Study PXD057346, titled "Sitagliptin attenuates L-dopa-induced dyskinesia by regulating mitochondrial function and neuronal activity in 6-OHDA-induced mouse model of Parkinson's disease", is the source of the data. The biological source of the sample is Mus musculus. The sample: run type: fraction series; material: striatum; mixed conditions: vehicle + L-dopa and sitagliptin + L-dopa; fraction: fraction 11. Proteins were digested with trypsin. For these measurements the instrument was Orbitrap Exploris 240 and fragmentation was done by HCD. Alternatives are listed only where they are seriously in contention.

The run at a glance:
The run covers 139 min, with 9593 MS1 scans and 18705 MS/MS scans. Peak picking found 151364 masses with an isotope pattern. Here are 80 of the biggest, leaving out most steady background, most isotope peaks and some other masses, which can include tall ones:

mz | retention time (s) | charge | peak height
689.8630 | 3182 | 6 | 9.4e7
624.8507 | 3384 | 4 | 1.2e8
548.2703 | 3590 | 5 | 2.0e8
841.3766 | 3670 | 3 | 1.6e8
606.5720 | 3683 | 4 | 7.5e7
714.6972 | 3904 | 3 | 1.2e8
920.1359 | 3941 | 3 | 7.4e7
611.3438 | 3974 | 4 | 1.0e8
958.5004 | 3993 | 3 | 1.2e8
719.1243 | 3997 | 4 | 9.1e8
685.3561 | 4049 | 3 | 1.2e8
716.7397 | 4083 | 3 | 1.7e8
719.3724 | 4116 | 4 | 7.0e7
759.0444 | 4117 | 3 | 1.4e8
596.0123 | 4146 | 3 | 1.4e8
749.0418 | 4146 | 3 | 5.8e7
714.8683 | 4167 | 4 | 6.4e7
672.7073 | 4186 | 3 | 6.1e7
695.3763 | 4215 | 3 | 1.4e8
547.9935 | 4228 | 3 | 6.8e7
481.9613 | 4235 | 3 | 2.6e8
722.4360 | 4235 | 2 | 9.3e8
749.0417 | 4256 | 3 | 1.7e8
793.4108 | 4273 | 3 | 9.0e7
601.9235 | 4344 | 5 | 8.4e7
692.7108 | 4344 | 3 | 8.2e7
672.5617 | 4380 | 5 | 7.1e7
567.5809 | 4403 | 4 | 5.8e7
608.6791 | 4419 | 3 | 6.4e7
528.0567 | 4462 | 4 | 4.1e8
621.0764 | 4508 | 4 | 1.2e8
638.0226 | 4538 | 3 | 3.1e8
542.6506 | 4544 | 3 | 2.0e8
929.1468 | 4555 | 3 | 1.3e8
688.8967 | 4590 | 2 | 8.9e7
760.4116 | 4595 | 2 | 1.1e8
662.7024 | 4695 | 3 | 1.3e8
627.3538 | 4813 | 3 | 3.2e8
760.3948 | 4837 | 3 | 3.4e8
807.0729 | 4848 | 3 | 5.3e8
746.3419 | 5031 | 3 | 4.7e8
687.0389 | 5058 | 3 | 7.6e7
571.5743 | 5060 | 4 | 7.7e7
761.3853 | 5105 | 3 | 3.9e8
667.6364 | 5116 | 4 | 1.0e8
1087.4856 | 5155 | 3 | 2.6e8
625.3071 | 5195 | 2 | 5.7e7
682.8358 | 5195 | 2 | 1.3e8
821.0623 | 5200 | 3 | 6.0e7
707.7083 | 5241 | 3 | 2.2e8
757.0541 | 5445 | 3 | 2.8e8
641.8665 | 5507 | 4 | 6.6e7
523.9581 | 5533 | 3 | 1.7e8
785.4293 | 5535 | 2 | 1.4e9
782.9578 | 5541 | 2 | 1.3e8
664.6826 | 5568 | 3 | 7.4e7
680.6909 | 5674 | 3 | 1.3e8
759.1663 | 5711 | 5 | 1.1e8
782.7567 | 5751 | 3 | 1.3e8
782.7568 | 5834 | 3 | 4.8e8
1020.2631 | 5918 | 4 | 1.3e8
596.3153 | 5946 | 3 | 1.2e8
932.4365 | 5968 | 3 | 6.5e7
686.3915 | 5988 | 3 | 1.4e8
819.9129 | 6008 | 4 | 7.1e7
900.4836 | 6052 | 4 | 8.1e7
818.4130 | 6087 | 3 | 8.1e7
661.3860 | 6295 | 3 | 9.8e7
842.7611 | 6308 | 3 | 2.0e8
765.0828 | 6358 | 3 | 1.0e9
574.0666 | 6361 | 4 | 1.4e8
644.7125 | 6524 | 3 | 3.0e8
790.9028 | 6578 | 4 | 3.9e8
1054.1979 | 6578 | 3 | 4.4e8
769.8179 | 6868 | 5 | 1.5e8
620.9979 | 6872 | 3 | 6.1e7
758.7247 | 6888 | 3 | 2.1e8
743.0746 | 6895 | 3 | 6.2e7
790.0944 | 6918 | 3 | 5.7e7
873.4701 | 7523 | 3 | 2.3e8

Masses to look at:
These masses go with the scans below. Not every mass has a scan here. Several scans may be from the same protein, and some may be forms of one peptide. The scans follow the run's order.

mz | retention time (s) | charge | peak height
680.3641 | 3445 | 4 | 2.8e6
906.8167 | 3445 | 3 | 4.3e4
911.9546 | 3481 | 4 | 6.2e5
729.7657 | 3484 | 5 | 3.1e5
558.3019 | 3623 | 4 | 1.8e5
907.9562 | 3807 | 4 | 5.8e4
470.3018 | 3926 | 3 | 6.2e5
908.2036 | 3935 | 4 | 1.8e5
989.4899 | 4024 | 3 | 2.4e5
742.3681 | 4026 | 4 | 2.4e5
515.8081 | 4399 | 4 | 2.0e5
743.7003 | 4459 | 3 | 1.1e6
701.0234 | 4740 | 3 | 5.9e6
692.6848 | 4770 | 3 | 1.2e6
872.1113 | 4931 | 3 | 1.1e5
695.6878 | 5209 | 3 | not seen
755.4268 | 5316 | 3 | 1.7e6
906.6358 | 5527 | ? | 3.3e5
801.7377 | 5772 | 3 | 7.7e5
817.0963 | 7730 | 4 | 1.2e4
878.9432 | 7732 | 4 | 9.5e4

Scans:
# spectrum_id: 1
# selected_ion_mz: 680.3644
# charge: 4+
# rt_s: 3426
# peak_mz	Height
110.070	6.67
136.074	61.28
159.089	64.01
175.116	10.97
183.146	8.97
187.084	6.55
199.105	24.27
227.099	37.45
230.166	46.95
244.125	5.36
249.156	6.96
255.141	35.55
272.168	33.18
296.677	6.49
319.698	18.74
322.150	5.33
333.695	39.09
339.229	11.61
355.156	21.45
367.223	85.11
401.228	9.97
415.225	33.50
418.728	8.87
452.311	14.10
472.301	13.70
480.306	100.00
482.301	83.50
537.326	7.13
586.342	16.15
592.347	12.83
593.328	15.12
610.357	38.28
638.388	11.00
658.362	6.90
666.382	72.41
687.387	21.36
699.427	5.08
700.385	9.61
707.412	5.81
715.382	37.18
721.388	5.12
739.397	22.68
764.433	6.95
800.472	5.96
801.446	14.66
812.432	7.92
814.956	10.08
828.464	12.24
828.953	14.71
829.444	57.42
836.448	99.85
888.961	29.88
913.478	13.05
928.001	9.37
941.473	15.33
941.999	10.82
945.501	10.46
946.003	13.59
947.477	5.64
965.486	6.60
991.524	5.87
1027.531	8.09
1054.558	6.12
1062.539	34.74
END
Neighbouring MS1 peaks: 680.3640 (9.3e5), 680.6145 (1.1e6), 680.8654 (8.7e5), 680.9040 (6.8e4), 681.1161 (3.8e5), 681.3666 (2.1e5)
Interpreted peaks:
175.116,y1
272.168,y2
482.301,y4
610.357,y5
739.397,y6
836.448,y7
418.728,y7^2
965.486,y8
1062.539,y9
888.961,y14^2
945.501,y15^2
367.223,b1
480.306,b2
666.382,b3
333.695,b3^2
829.444,b4
415.225,b4^2
707.412,b8^2
764.433,b9^2
828.953,b10^2
941.999,b12^2
255.141,y2-NH3
593.328,y5-NH3
721.388,y6-H2O
947.477,y8-H2O
339.229,a1
452.311,a2
638.388,a3
801.446,a4
199.105,internal EP-CO
227.099,internal EP
355.156,internal PEQ
472.301,internal K(+229.16)N
586.342,internal GGK(+229.16)N
658.362,internal GK(+229.16)NE
110.070,immonium H
136.074,immonium Y
159.089,immonium W
230.166,tag ion
946.003,y15^2+i
Peptide: (+229.16)-HIWYIGGK(+229.16)NEPEPEQPIPR, probability 99%
Source protein: Serine/threonine-protein kinase BRSK2 (Brsk2, Q69Z98)

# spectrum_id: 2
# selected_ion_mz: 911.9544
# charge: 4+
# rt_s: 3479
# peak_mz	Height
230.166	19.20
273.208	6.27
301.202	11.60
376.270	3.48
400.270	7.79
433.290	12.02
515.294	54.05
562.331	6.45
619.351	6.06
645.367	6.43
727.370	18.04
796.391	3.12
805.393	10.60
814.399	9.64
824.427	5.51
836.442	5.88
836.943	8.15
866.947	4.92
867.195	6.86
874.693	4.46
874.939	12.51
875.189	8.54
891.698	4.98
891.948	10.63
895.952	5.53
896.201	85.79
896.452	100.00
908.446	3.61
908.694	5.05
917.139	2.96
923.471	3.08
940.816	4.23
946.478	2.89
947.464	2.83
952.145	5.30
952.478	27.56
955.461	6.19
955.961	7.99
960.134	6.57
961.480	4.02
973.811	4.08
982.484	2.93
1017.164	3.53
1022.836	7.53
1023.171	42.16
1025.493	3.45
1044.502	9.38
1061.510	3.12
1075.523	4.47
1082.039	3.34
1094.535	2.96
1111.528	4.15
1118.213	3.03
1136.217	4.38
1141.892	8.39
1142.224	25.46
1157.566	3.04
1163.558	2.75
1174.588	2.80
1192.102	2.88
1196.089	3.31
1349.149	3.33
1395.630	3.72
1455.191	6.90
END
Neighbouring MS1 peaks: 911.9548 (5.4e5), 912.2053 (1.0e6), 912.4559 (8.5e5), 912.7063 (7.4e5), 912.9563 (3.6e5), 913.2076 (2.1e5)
Interpreted peaks:
376.270,y1
433.290,y2
562.331,y3
301.202,b1
400.270,b2
515.294,b3
727.370,b5
814.399,b6
982.484,b8
1111.528,b9
955.461,b17^2
645.367,y4-CH4SO
805.393,y5-CH4SO
961.480,y7-CH4SO
1075.523,y8-CH4SO
1174.588,y9-CH4SO
1094.535,y17-H2O^2
796.391,b6-H2O
273.208,a1
895.952,parent-CH4SO^4
230.166,tag ion
955.961,b17^2+i
Peptide: (+229.16)-AVDPDSPAEASGLRAQDRIVEVNGVC(+57.02)M(+15.99)EGK(+229.16), probability 90%
Source protein: Na(+)/H(+) exchange regulatory cofactor NHE-RF1 (Nherf1, P70441)

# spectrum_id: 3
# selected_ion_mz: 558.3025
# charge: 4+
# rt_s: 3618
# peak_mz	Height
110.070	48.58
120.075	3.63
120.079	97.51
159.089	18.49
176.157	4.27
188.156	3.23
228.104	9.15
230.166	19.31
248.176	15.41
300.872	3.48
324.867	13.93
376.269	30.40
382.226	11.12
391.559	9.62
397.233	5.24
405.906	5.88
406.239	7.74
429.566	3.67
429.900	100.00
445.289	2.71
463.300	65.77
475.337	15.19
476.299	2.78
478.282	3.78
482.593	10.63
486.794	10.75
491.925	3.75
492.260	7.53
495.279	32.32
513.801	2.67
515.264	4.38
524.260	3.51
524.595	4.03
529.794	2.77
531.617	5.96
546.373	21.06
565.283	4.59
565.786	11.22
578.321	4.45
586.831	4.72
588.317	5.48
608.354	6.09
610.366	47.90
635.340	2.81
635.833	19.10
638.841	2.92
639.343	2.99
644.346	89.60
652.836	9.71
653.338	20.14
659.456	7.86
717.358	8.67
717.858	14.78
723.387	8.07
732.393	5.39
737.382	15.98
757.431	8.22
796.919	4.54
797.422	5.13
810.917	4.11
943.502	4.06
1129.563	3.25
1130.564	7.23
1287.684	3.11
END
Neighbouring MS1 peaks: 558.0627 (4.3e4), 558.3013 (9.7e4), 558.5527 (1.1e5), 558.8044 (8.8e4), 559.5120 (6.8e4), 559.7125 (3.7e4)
Interpreted peaks:
376.269,y1
463.300,y2
610.366,y3
757.431,y4
943.502,y5
486.794,b4^2
324.867,b4^3
586.831,b6^2
391.559,b6^3
1287.684,b7
644.346,b7^2
429.900,b7^3
737.382,b8^2
491.925,b8^3
810.917,b9^2
445.289,y2-H2O
478.282,b4-NH3^2
513.801,b5-NH3^2
578.321,b6-NH3^2
635.340,b7-H2O^2
635.833,b7-NH3^2
120.079,immonium F
159.089,immonium W
230.166,tag ion
Peptide: (+229.16)-NRK(+229.16)DAEDWFFSK(+229.16), probability 99%
Source protein: Keratin, type I cytoskeletal 17 (Krt17, Q9QWL7) (or a close relative), a common contaminant

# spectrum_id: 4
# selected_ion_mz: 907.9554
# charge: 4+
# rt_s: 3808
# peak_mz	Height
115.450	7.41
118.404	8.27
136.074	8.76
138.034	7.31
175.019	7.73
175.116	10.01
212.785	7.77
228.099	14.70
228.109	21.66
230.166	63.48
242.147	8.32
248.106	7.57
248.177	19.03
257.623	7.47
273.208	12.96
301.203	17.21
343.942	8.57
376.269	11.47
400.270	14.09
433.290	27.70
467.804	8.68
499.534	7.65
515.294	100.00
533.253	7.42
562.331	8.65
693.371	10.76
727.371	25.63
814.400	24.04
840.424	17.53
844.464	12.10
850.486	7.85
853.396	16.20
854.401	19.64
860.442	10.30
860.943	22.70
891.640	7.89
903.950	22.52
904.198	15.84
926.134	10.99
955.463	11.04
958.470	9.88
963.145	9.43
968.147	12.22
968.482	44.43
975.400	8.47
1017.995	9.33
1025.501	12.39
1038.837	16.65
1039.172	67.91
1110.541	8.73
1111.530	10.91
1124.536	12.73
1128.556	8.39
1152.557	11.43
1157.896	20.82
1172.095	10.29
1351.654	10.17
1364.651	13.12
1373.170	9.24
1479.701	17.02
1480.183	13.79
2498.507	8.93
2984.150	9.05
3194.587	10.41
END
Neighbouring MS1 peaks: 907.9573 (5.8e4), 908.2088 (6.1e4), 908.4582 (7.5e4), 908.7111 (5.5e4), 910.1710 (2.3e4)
Compared with scan 2, this peptide measures about 16.00 Da lighter. The peaks in common include scan 2's b3, b5, b6, b9, b17^2, y1, y2 and y3.
Interpreted peaks:
376.269,y1
433.290,y2
562.331,y3
693.371,y4
853.396,y5
860.442,y13^2
968.147,y25^3
1038.837,y27^3
301.203,b1
400.270,b2
515.294,b3
727.371,b5
814.400,b6
1111.530,b9
955.463,b17^2
926.134,b25^3
1172.095,y19-NH3^2
273.208,a1
230.166,tag ion
Peptide: (+229.16)-AVDPDSPAEASGLRAQDRIVEVNGVC(+57.02)MEGK(+229.16), probability 90%
Source protein: Na(+)/H(+) exchange regulatory cofactor NHE-RF1 (Nherf1, P70441)

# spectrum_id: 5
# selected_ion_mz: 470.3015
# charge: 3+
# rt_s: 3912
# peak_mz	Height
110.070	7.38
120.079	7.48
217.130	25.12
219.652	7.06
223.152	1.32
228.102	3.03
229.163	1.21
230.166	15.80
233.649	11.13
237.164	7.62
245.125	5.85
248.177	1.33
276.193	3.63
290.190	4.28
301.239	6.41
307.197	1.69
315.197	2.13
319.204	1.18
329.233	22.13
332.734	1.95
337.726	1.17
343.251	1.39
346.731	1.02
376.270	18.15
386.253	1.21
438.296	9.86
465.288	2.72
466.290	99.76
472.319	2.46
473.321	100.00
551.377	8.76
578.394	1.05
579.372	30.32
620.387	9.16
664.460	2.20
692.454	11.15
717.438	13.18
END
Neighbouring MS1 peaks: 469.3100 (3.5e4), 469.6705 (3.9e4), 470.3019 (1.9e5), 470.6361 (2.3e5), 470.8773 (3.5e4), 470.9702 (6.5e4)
Interpreted peaks:
376.270,y1
473.321,y2
237.164,y2^2
620.387,y3
717.438,y4
329.233,b1
466.290,b2
233.649,b2^2
579.372,b3
290.190,b3^2
692.454,b4
346.731,b4^2
337.726,b4-H2O^2
386.253,b5-H2O^2
301.239,a1
438.296,a2
551.377,a3
664.460,a4
217.130,internal PF-CO
245.125,internal PF
110.070,immonium H
120.079,immonium F
230.166,tag ion
Peptide: (+229.16)-VHILPFPK(+229.16), probability 99%
Source protein: Myotubularin-related protein 13 (Sbf2, E9PXF8)

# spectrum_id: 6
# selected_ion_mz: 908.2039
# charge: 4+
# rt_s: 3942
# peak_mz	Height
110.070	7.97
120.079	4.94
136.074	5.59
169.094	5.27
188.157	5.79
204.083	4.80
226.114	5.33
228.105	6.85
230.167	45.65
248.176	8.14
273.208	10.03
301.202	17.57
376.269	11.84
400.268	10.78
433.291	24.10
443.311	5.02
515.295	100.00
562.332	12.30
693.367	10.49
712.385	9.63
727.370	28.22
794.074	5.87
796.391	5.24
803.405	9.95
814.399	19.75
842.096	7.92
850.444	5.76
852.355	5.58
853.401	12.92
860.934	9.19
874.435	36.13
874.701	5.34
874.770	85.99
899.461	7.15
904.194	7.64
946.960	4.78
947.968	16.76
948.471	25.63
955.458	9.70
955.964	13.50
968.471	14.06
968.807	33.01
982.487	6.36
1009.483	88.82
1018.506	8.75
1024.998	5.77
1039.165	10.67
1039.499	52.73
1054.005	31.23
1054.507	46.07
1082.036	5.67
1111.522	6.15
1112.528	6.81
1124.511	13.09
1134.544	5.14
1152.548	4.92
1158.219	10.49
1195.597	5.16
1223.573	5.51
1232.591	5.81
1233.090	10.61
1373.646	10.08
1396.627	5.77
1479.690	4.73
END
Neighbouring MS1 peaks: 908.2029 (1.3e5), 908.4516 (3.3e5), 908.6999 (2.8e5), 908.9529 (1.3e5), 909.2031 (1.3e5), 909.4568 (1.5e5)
Compared with scan 4, this peptide measures about 0.99 Da heavier. Shared peaks include that scan's b6, b9, b17^2, y1, y2, y3, y4 and y5. Shifted by that mass, divided by the ion's charge: that scan's y13^2 to 860.934, y25^3 to 968.471, y27^3 to 1039.165.
Interpreted peaks:
376.269,y1
433.291,y2
562.332,y3
693.367,y4
853.401,y5
1009.483,y7
1124.511,y8
1223.573,y9
860.934,y13^2
968.471,y25^3
1039.165,y27^3
301.202,b1
400.268,b2
515.295,b3
727.370,b5
814.399,b6
982.487,b8
1111.522,b9
955.458,b17^2
874.435,b23^3
796.391,b6-H2O
1024.998,b18-NH3^2
1195.597,b21-NH3^2
273.208,a1
169.094,internal PA
230.167,tag ion
874.770,b23^3+i
955.964,b17^2+i
968.807,y25^3+i
1112.528,b9+i
Peptide: (+229.16)-AVDPDSPAEASGLRAQDRIVEVN(+0.98)GVC(+57.02)MEGK(+229.16), probability 98%
Source protein: Na(+)/H(+) exchange regulatory cofactor NHE-RF1 (Nherf1, P70441)

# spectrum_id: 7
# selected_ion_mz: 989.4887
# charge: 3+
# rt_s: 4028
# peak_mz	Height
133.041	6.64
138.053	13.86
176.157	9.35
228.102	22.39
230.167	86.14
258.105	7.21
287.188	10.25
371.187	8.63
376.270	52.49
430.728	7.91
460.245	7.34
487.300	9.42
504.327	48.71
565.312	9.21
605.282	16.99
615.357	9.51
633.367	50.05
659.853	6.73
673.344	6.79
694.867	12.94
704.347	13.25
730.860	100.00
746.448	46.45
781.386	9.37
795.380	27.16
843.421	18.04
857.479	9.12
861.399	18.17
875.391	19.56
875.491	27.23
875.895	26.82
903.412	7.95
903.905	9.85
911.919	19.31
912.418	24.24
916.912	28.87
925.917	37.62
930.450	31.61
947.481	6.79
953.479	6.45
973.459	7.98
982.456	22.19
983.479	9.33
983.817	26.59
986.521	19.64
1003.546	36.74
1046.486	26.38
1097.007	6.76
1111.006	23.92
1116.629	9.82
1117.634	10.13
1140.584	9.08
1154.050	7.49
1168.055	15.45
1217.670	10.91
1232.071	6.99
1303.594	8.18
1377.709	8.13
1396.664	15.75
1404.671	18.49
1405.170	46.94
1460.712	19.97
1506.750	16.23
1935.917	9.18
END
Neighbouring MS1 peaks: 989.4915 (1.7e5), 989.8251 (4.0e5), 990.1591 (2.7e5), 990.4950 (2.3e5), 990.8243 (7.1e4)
Interpreted peaks:
376.270,y1
504.327,y2
633.367,y3
746.448,y4
875.491,y5
1003.546,y6
1116.629,y7
1217.670,y8
1377.709,y9
1506.750,y10
287.188,b1
605.282,b4
704.347,b5
430.728,b6^2
947.481,b7
673.344,b11^2
1460.712,b12
730.860,b12^2
795.380,b13^2
875.391,b14^2
925.917,b15^2
982.456,b16^2
1046.486,b17^2
1111.006,b18^2
1232.071,b20^2
487.300,y2-NH3
615.357,y3-H2O
857.479,y5-H2O
986.521,y6-NH3
843.421,b6-NH3
930.450,b7-NH3
1140.584,b9-NH3
916.912,b15-H2O^2
973.459,b16-H2O^2
983.479,parent-H2O^3
983.817,parent-NH3^3
258.105,internal QE
371.187,internal IQE
133.041,immonium C(cam)
230.167,tag ion
875.895,b14^2+i
1117.634,y7+i
Peptide: (+229.16)-GASC(+57.02)VRSPLSTDEC(+57.02)TIQELEQK(+229.16), probability 99%
Source protein: Leucine zipper putative tumor suppressor 1 (Lzts1, P60853)

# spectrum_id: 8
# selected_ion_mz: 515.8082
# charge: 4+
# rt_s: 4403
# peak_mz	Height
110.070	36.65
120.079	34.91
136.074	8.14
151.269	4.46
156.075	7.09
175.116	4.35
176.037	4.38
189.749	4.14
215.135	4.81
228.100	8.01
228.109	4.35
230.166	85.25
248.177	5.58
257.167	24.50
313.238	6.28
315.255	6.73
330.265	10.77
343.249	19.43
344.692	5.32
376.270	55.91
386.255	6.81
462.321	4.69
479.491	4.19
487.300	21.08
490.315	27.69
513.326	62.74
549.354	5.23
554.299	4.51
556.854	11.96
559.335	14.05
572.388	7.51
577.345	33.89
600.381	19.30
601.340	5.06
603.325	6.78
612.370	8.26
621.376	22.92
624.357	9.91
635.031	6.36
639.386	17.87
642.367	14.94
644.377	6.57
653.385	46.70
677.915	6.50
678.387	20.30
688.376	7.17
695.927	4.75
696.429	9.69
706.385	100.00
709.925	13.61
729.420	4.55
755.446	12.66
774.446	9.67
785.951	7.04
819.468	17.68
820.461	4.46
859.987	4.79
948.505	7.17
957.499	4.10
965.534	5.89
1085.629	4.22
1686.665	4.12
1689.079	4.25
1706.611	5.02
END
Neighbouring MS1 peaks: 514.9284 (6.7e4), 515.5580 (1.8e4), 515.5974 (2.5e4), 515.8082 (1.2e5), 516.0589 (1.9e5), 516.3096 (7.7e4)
Interpreted peaks:
376.270,y1
513.326,y2
257.167,y2^2
642.367,y3
755.446,y4
556.854,y5^2
621.376,y6^2
677.915,y7^2
785.951,y9^2
343.249,b1
490.315,b2
577.345,b3
706.385,b4
819.468,b5
948.505,b6
653.385,b7^2
709.925,b8^2
774.446,b9^2
624.357,y3-H2O
612.370,y6-H2O^2
559.335,b3-H2O
688.376,b4-H2O
644.377,b7-H2O^2
315.255,a1
462.321,a2
549.354,a3
678.387,a4
487.300,internal EK(+229.16)
600.381,internal IEK(+229.16)
729.420,internal EIEK(+229.16)
110.070,immonium H
120.079,immonium F
230.166,tag ion
Peptide: (+229.16)-LFSEIEK(+229.16)LEHK(+229.16), probability 99%
Source protein: Myotubularin-related protein 13 (Sbf2, E9PXF8)

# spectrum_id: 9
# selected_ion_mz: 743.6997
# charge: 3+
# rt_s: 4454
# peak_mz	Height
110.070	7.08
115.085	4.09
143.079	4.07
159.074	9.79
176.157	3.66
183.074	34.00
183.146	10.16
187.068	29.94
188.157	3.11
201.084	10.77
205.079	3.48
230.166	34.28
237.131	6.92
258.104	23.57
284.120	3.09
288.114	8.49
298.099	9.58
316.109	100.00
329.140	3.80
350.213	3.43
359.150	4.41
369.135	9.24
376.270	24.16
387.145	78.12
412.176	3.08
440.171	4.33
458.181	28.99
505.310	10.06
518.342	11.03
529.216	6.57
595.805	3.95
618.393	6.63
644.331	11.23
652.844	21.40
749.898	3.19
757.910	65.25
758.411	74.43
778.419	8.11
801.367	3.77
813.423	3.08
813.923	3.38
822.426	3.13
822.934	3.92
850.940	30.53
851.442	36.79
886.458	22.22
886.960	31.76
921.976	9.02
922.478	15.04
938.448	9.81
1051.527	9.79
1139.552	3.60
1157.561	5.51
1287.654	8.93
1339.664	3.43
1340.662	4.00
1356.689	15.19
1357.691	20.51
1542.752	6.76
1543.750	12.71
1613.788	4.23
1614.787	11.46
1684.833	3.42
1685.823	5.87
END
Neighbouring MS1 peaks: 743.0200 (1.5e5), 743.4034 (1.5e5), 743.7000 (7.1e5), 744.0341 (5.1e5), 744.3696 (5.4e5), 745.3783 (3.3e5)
Interpreted peaks:
376.270,y1
505.310,y2
618.393,y3
778.419,y4
938.448,y5
1051.527,y6
652.844,y8^2
757.910,y10^2
822.426,y11^2
850.940,y12^2
886.458,y13^2
921.976,y14^2
201.084,b2
316.109,b3
387.145,b4
458.181,b5
529.216,b6
595.805,y7-NH3^2
1287.654,y8-NH3
644.331,y8-NH3^2
813.423,y11-H2O^2
813.923,y11-NH3^2
183.074,b2-H2O
298.099,b3-H2O
369.135,b4-H2O
440.171,b5-H2O
288.114,a3
359.150,a4
115.085,internal AA-CO
143.079,internal AA
159.074,internal AD-CO
187.068,internal AD
258.104,internal ADA
284.120,internal GEP
329.140,internal ADAA
230.166,tag ion
758.411,y10^2+i
822.934,y11^2+i
851.442,y12^2+i
886.960,y13^2+i
922.478,y14^2+i
Peptide: (+42.01)-SADAAAGEPLPRLC(+57.02)C(+57.02)LEK(+229.16), probability 99%
Source protein: Na(+)/H(+) exchange regulatory cofactor NHE-RF1 (Nherf1, P70441)

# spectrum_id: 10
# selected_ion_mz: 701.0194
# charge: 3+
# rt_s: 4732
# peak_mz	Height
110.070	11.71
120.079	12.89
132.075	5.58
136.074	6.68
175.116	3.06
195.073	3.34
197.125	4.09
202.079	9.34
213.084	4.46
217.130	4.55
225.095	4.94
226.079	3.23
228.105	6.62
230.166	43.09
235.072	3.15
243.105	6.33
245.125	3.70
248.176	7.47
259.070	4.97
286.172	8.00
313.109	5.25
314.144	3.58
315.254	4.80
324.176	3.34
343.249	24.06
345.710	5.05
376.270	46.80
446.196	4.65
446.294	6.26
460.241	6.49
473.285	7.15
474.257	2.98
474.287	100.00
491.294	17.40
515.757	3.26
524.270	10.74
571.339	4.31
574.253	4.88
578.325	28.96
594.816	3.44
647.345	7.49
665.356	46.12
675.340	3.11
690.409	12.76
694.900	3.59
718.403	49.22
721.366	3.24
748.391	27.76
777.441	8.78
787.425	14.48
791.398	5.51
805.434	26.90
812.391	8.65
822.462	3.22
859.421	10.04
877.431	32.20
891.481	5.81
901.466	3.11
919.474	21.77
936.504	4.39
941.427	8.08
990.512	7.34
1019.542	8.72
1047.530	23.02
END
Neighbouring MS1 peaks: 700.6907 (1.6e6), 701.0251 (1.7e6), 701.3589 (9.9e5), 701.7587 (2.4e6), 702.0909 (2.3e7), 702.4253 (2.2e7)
Interpreted peaks:
376.270,y1
491.294,y2
578.325,y3
665.356,y4
812.391,y5
941.427,y6
343.249,b1
474.287,b2
571.339,b3
718.403,b4
805.434,b5
919.474,b6
1047.530,b7
473.285,y2-H2O
647.345,y4-H2O
324.176,y4-H2O^2
748.391,y5-CH4SO
877.431,y6-CH4SO
990.512,y7-CH4SO
787.425,b5-H2O
901.466,b6-H2O
315.254,a1
446.294,a2
690.409,a4
777.441,a5
891.481,a6
1019.542,a7
202.079,internal SN
217.130,internal PF-CO
235.072,internal M(+15.99)S
243.105,internal NQ
245.125,internal PF
446.196,internal PFSN
574.253,internal PFSNQ
120.079,immonium F
230.166,tag ion
Peptide: (+229.16)-LMPFSNQLEM(+15.99)SSDK(+229.16), probability 99%
Source protein: Leucine zipper putative tumor suppressor 1 (Lzts1, P60853)

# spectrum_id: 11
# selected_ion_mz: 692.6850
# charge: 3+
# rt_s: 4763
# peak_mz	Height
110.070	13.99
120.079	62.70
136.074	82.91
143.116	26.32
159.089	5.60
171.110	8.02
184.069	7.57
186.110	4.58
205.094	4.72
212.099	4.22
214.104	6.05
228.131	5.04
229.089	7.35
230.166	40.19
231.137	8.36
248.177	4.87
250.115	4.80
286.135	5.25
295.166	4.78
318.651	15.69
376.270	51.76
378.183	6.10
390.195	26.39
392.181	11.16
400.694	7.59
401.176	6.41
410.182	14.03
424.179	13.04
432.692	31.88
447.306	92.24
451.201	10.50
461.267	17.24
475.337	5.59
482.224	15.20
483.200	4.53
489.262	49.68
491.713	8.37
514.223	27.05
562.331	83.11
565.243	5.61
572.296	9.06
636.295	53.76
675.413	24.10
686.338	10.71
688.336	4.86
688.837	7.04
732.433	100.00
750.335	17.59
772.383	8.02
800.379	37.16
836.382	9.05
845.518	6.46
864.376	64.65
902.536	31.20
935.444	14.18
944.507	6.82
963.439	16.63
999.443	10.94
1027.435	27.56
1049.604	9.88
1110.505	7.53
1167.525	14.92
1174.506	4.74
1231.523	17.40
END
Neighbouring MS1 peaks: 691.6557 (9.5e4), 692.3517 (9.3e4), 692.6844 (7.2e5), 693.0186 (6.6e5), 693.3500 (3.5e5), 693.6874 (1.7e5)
Interpreted peaks:
376.270,y1
447.306,y2
562.331,y3
675.413,y4
732.433,y5
845.518,y6
902.536,y7
1049.604,y8
390.195,b1
489.262,b2
636.295,b3
750.335,b4
864.376,b5
1027.435,b6
1174.506,b7
1231.523,b8
572.296,b3-CH4SO
686.338,b4-CH4SO
800.379,b5-CH4SO
963.439,b6-CH4SO
1110.505,b7-CH4SO
1167.525,b8-CH4SO
461.267,a2
836.382,a5
999.443,a6
143.116,internal GI-CO
171.110,internal GI
205.094,internal FG
228.131,internal GIG
229.089,internal NN
286.135,internal GLD
120.079,immonium F
136.074,immonium Y
230.166,tag ion
Peptide: (+229.16)-C(+57.02)VM(+15.99)NNYFGIGLDAK(+229.16), probability 99%
Source protein: Diacylglycerol kinase eta (Dgkh, D3YXJ0) (or a close relative)

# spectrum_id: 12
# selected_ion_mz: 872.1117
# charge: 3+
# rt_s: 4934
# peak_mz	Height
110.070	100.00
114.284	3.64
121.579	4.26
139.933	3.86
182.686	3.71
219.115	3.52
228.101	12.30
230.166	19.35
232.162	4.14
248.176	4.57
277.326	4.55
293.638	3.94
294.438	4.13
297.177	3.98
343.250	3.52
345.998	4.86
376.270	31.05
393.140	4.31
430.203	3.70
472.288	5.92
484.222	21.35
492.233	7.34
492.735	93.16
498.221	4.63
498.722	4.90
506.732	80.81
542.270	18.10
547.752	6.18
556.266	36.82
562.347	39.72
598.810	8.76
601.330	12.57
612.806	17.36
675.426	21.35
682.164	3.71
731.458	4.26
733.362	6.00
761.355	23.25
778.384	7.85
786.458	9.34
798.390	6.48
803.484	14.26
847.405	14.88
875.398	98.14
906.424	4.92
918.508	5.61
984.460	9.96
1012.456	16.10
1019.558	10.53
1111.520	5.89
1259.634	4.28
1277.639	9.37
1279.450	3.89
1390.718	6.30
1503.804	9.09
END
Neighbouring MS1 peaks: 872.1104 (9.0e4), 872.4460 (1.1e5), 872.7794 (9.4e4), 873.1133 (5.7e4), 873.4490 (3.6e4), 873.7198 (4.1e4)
Interpreted peaks:
376.270,y1
562.347,y2
675.426,y3
803.484,y4
918.508,y5
1019.558,y6
1277.639,y8
1390.718,y9
1503.804,y10
343.250,b1
472.288,b2
601.330,b3
761.355,b4
875.398,b5
1012.456,b6
506.732,b6^2
1111.520,b7
556.266,b7^2
612.806,b8^2
798.390,b11^2
906.424,b13^2
786.458,y4-NH3
1259.634,y8-H2O
498.221,b6-NH3^2
547.752,b7-NH3^2
733.362,a4
847.405,a5
984.460,a6
110.070,immonium H
230.166,tag ion
498.722,b6-NH3^2+i
Peptide: (+229.16)-IEEC(+57.02)NHVLIEETDQLWK(+229.16), probability 99%
Source protein: Elongin-A (Eloa, Q8CB77)

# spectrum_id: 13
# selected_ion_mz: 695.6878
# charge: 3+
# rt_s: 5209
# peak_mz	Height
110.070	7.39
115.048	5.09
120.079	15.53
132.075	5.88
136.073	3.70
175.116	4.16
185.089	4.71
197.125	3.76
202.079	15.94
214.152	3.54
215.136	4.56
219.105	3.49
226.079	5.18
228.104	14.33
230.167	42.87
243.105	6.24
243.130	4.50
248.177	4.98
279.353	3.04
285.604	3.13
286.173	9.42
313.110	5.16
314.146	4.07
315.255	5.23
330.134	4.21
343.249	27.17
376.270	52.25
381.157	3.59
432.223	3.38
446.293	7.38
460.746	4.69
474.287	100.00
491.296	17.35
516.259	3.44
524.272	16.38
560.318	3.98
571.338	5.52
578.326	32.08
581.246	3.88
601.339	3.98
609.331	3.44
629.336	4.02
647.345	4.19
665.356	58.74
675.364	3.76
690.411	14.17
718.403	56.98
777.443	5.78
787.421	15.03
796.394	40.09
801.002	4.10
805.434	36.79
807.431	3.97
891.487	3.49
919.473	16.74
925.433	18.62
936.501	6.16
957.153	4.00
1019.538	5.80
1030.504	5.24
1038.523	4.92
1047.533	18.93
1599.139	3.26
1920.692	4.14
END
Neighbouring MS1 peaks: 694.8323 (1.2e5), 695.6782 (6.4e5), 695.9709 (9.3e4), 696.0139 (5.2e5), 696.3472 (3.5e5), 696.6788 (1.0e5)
Against scan 10, this peptide measures about 15.99 Da lighter. The peaks in common include scan 10's b4, b5, b6, b7, y1, y2, y3 and y4. Shifted by that mass: that scan's y5 to 796.394, y6 to 925.433.
Interpreted peaks:
376.270,y1
491.296,y2
578.326,y3
665.356,y4
796.394,y5
925.433,y6
1038.523,y7
343.249,b1
474.287,b2
571.338,b3
718.403,b4
805.434,b5
919.473,b6
1047.533,b7
560.318,y3-H2O
647.345,y4-H2O
787.421,b5-H2O
1030.504,b7-NH3
315.255,a1
446.293,a2
690.411,a4
777.443,a5
891.487,a6
1019.538,a7
202.079,internal SN
215.136,internal LE-CO
243.105,internal NQ
243.130,internal LE
330.134,internal SNQ
120.079,immonium F
230.167,tag ion
Peptide: (+229.16)-LMPFSNQLEMSSDK(+229.16), probability 99%
Source protein: Leucine zipper putative tumor suppressor 1 (Lzts1, P60853)

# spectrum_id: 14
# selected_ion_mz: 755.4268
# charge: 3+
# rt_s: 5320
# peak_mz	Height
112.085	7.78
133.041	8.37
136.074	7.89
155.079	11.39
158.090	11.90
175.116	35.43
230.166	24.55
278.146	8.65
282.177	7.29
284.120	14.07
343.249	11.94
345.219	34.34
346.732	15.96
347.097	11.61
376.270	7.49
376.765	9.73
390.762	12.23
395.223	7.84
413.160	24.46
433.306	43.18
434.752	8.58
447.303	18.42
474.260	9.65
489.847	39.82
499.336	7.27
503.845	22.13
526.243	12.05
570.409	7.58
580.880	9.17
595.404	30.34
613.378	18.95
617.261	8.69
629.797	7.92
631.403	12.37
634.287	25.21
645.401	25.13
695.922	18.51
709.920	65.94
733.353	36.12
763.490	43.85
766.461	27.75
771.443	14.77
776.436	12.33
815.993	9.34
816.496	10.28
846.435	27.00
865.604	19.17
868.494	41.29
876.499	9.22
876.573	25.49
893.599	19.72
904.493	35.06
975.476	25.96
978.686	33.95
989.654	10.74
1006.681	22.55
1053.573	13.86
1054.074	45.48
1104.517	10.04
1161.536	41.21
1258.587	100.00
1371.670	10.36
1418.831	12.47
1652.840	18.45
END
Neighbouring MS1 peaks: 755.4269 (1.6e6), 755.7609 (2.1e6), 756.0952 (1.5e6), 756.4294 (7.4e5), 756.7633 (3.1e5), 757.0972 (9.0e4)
Interpreted peaks:
175.116,y1
345.219,y3
474.260,y4
634.287,y5
733.353,y6
846.435,y7
975.476,y8
1104.517,y9
1161.536,y10
1258.587,y11
629.797,y11^2
1371.670,y12
1652.840,y15
343.249,b1
390.762,b5^2
893.599,b6
447.303,b6^2
1006.681,b7
503.845,b7^2
580.880,b9^2
645.401,b10^2
1418.831,b11
709.920,b11^2
766.461,b12^2
815.993,b13^2
158.090,y1-NH3
617.261,y5-NH3
595.404,b3-NH3
346.732,b4-NH3^2
763.490,b5-NH3
876.573,b6-NH3
989.654,b7-NH3
865.604,a6
978.686,a7
155.079,internal PG
282.177,internal PAL
284.120,internal PGE
347.097,internal C(+57.02)EG
413.160,internal PGEE
526.243,internal PGEEI
112.085,immonium R-NH3
133.041,immonium C(cam)
230.166,tag ion
816.496,b13^2+i
Peptide: (+229.16)-ILRPALLPGEEIVC(+57.02)EGLR, probability 99%
Source protein: Myotubularin-related protein 13 (Sbf2, E9PXF8)

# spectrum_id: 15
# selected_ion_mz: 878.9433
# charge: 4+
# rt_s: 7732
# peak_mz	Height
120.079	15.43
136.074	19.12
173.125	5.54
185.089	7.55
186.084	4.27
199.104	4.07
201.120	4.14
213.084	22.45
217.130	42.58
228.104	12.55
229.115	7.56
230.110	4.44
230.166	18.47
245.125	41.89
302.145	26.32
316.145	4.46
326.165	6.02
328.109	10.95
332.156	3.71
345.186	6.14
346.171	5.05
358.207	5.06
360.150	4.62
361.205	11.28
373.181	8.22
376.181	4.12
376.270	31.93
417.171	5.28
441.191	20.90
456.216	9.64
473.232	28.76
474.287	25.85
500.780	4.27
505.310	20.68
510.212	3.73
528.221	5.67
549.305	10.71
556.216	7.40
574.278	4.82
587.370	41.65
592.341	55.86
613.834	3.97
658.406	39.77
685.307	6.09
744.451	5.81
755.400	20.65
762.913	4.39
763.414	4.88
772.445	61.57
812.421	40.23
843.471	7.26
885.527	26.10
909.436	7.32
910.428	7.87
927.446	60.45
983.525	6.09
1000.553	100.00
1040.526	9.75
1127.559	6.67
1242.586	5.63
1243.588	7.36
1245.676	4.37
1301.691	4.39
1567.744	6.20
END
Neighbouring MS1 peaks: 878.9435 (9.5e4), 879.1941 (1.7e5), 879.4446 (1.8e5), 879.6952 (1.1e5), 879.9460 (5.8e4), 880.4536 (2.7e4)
Interpreted peaks:
376.270,y1
505.310,y2
592.341,y3
755.400,y4
812.421,y5
927.446,y6
1040.526,y7
1127.559,y8
1242.586,y9
1567.744,y12
361.205,b1
474.287,b2
587.370,b3
658.406,b4
772.445,b5
885.527,b6
1000.553,b7
1301.691,b10
909.436,y6-H2O
910.428,y6-NH3
983.525,b7-NH3
744.451,a5
173.125,internal SL-CO
185.089,internal DP-CO
186.084,internal AN
199.104,internal TP
201.120,internal SL
213.084,internal DP
217.130,internal PF-CO
229.115,internal ID
230.110,internal GAT
245.125,internal PF
302.145,internal PFG
316.145,internal LDS
326.165,internal IDP
328.109,internal DPD
346.171,internal TPF
358.207,internal PFI
360.150,internal DPF
373.181,internal PFGA
376.181,internal FID
417.171,internal DPFG
441.191,internal IDPD
473.232,internal IDPF
528.221,internal PDLDS
685.307,internal PFIDPD
120.079,immonium F
136.074,immonium Y
230.166,tag ion
1243.588,y9+i
Peptide: (+229.16)-MLLANIDPFGATPFIDPDLDSLDGYSEK(+229.16), probability 99%
Source protein: Diacylglycerol kinase eta (Dgkh, D3YXJ0)

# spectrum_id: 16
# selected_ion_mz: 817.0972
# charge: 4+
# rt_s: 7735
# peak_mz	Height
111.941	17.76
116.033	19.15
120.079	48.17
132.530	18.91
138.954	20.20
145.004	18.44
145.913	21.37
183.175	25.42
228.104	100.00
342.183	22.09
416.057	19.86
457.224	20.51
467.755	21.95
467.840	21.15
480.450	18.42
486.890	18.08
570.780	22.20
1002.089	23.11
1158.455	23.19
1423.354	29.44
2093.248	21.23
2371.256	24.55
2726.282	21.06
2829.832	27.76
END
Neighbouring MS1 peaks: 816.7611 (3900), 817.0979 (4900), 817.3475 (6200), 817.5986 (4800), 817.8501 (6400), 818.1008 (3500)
Interpreted peaks: nothing assigned
Peptide: no confident match

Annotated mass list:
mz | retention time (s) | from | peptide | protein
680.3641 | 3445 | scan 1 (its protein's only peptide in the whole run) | (+229.16)-HIWYIGGK(+229.16)NEPEPEQPIPR | Brsk2 (rests on one peptide)
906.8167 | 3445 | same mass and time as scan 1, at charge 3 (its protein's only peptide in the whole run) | (+229.16)-HIWYIGGK(+229.16)NEPEPEQPIPR | Brsk2 (rests on one peptide)
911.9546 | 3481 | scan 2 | (+229.16)-AVDPDSPAEASGLRAQDRIVEVNGVC(+57.02)M(+15.99)EGK(+229.16) | Nherf1
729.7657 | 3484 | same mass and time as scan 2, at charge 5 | (+229.16)-AVDPDSPAEASGLRAQDRIVEVNGVC(+57.02)M(+15.99)EGK(+229.16) | Nherf1
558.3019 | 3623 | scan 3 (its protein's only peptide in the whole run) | (+229.16)-NRK(+229.16)DAEDWFFSK(+229.16) | Krt17 (or a close relative), a contaminant (rests on one peptide)
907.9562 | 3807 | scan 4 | (+229.16)-AVDPDSPAEASGLRAQDRIVEVNGVC(+57.02)MEGK(+229.16) | Nherf1
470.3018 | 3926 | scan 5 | (+229.16)-VHILPFPK(+229.16) | Sbf2
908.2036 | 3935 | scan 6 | (+229.16)-AVDPDSPAEASGLRAQDRIVEVN(+0.98)GVC(+57.02)MEGK(+229.16) | Nherf1
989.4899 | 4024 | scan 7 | (+229.16)-GASC(+57.02)VRSPLSTDEC(+57.02)TIQELEQK(+229.16) | Lzts1
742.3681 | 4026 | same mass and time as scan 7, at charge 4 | (+229.16)-GASC(+57.02)VRSPLSTDEC(+57.02)TIQELEQK(+229.16) | Lzts1
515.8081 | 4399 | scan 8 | (+229.16)-LFSEIEK(+229.16)LEHK(+229.16) | Sbf2
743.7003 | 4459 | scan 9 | (+42.01)-SADAAAGEPLPRLC(+57.02)C(+57.02)LEK(+229.16) | Nherf1
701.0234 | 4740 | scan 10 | (+229.16)-LMPFSNQLEM(+15.99)SSDK(+229.16) | Lzts1
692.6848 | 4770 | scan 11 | (+229.16)-C(+57.02)VM(+15.99)NNYFGIGLDAK(+229.16) | Dgkh (or a close relative)
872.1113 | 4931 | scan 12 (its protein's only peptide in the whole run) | (+229.16)-IEEC(+57.02)NHVLIEETDQLWK(+229.16) | Eloa (rests on one peptide)
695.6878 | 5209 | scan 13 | (+229.16)-LMPFSNQLEMSSDK(+229.16) | Lzts1
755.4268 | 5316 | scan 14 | (+229.16)-ILRPALLPGEEIVC(+57.02)EGLR | Sbf2
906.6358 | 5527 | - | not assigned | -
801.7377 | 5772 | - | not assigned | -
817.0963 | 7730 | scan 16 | not assigned | -
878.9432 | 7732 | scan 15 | (+229.16)-MLLANIDPFGATPFIDPDLDSLDGYSEK(+229.16) | Dgkh

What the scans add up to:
- Scans 2, 4, 6 and 9: 2 peptides of Na(+)/H(+) exchange regulatory cofactor NHE-RF1 (Nherf1, P70441). These scans cover residues 2-19 and 176-205 of its 355 residues.
- Scans 5, 8 and 14: 3 peptides of Myotubularin-related protein 13 (Sbf2, E9PXF8). These scans cover residues 488-495, 871-888 and 1665-1675 of its 1872 residues.
- Scans 7, 10 and 13: 2 peptides of Leucine zipper putative tumor suppressor 1 (Lzts1, P60853). These scans cover residues 106-119 and 248-269 of its 599 residues.
- Scans 11 and 15: 2 peptides of Diacylglycerol kinase eta (Dgkh, D3YXJ0). These scans cover residues 733-774 of its 1211 residues. 1 of the peptides could also come from a close relative.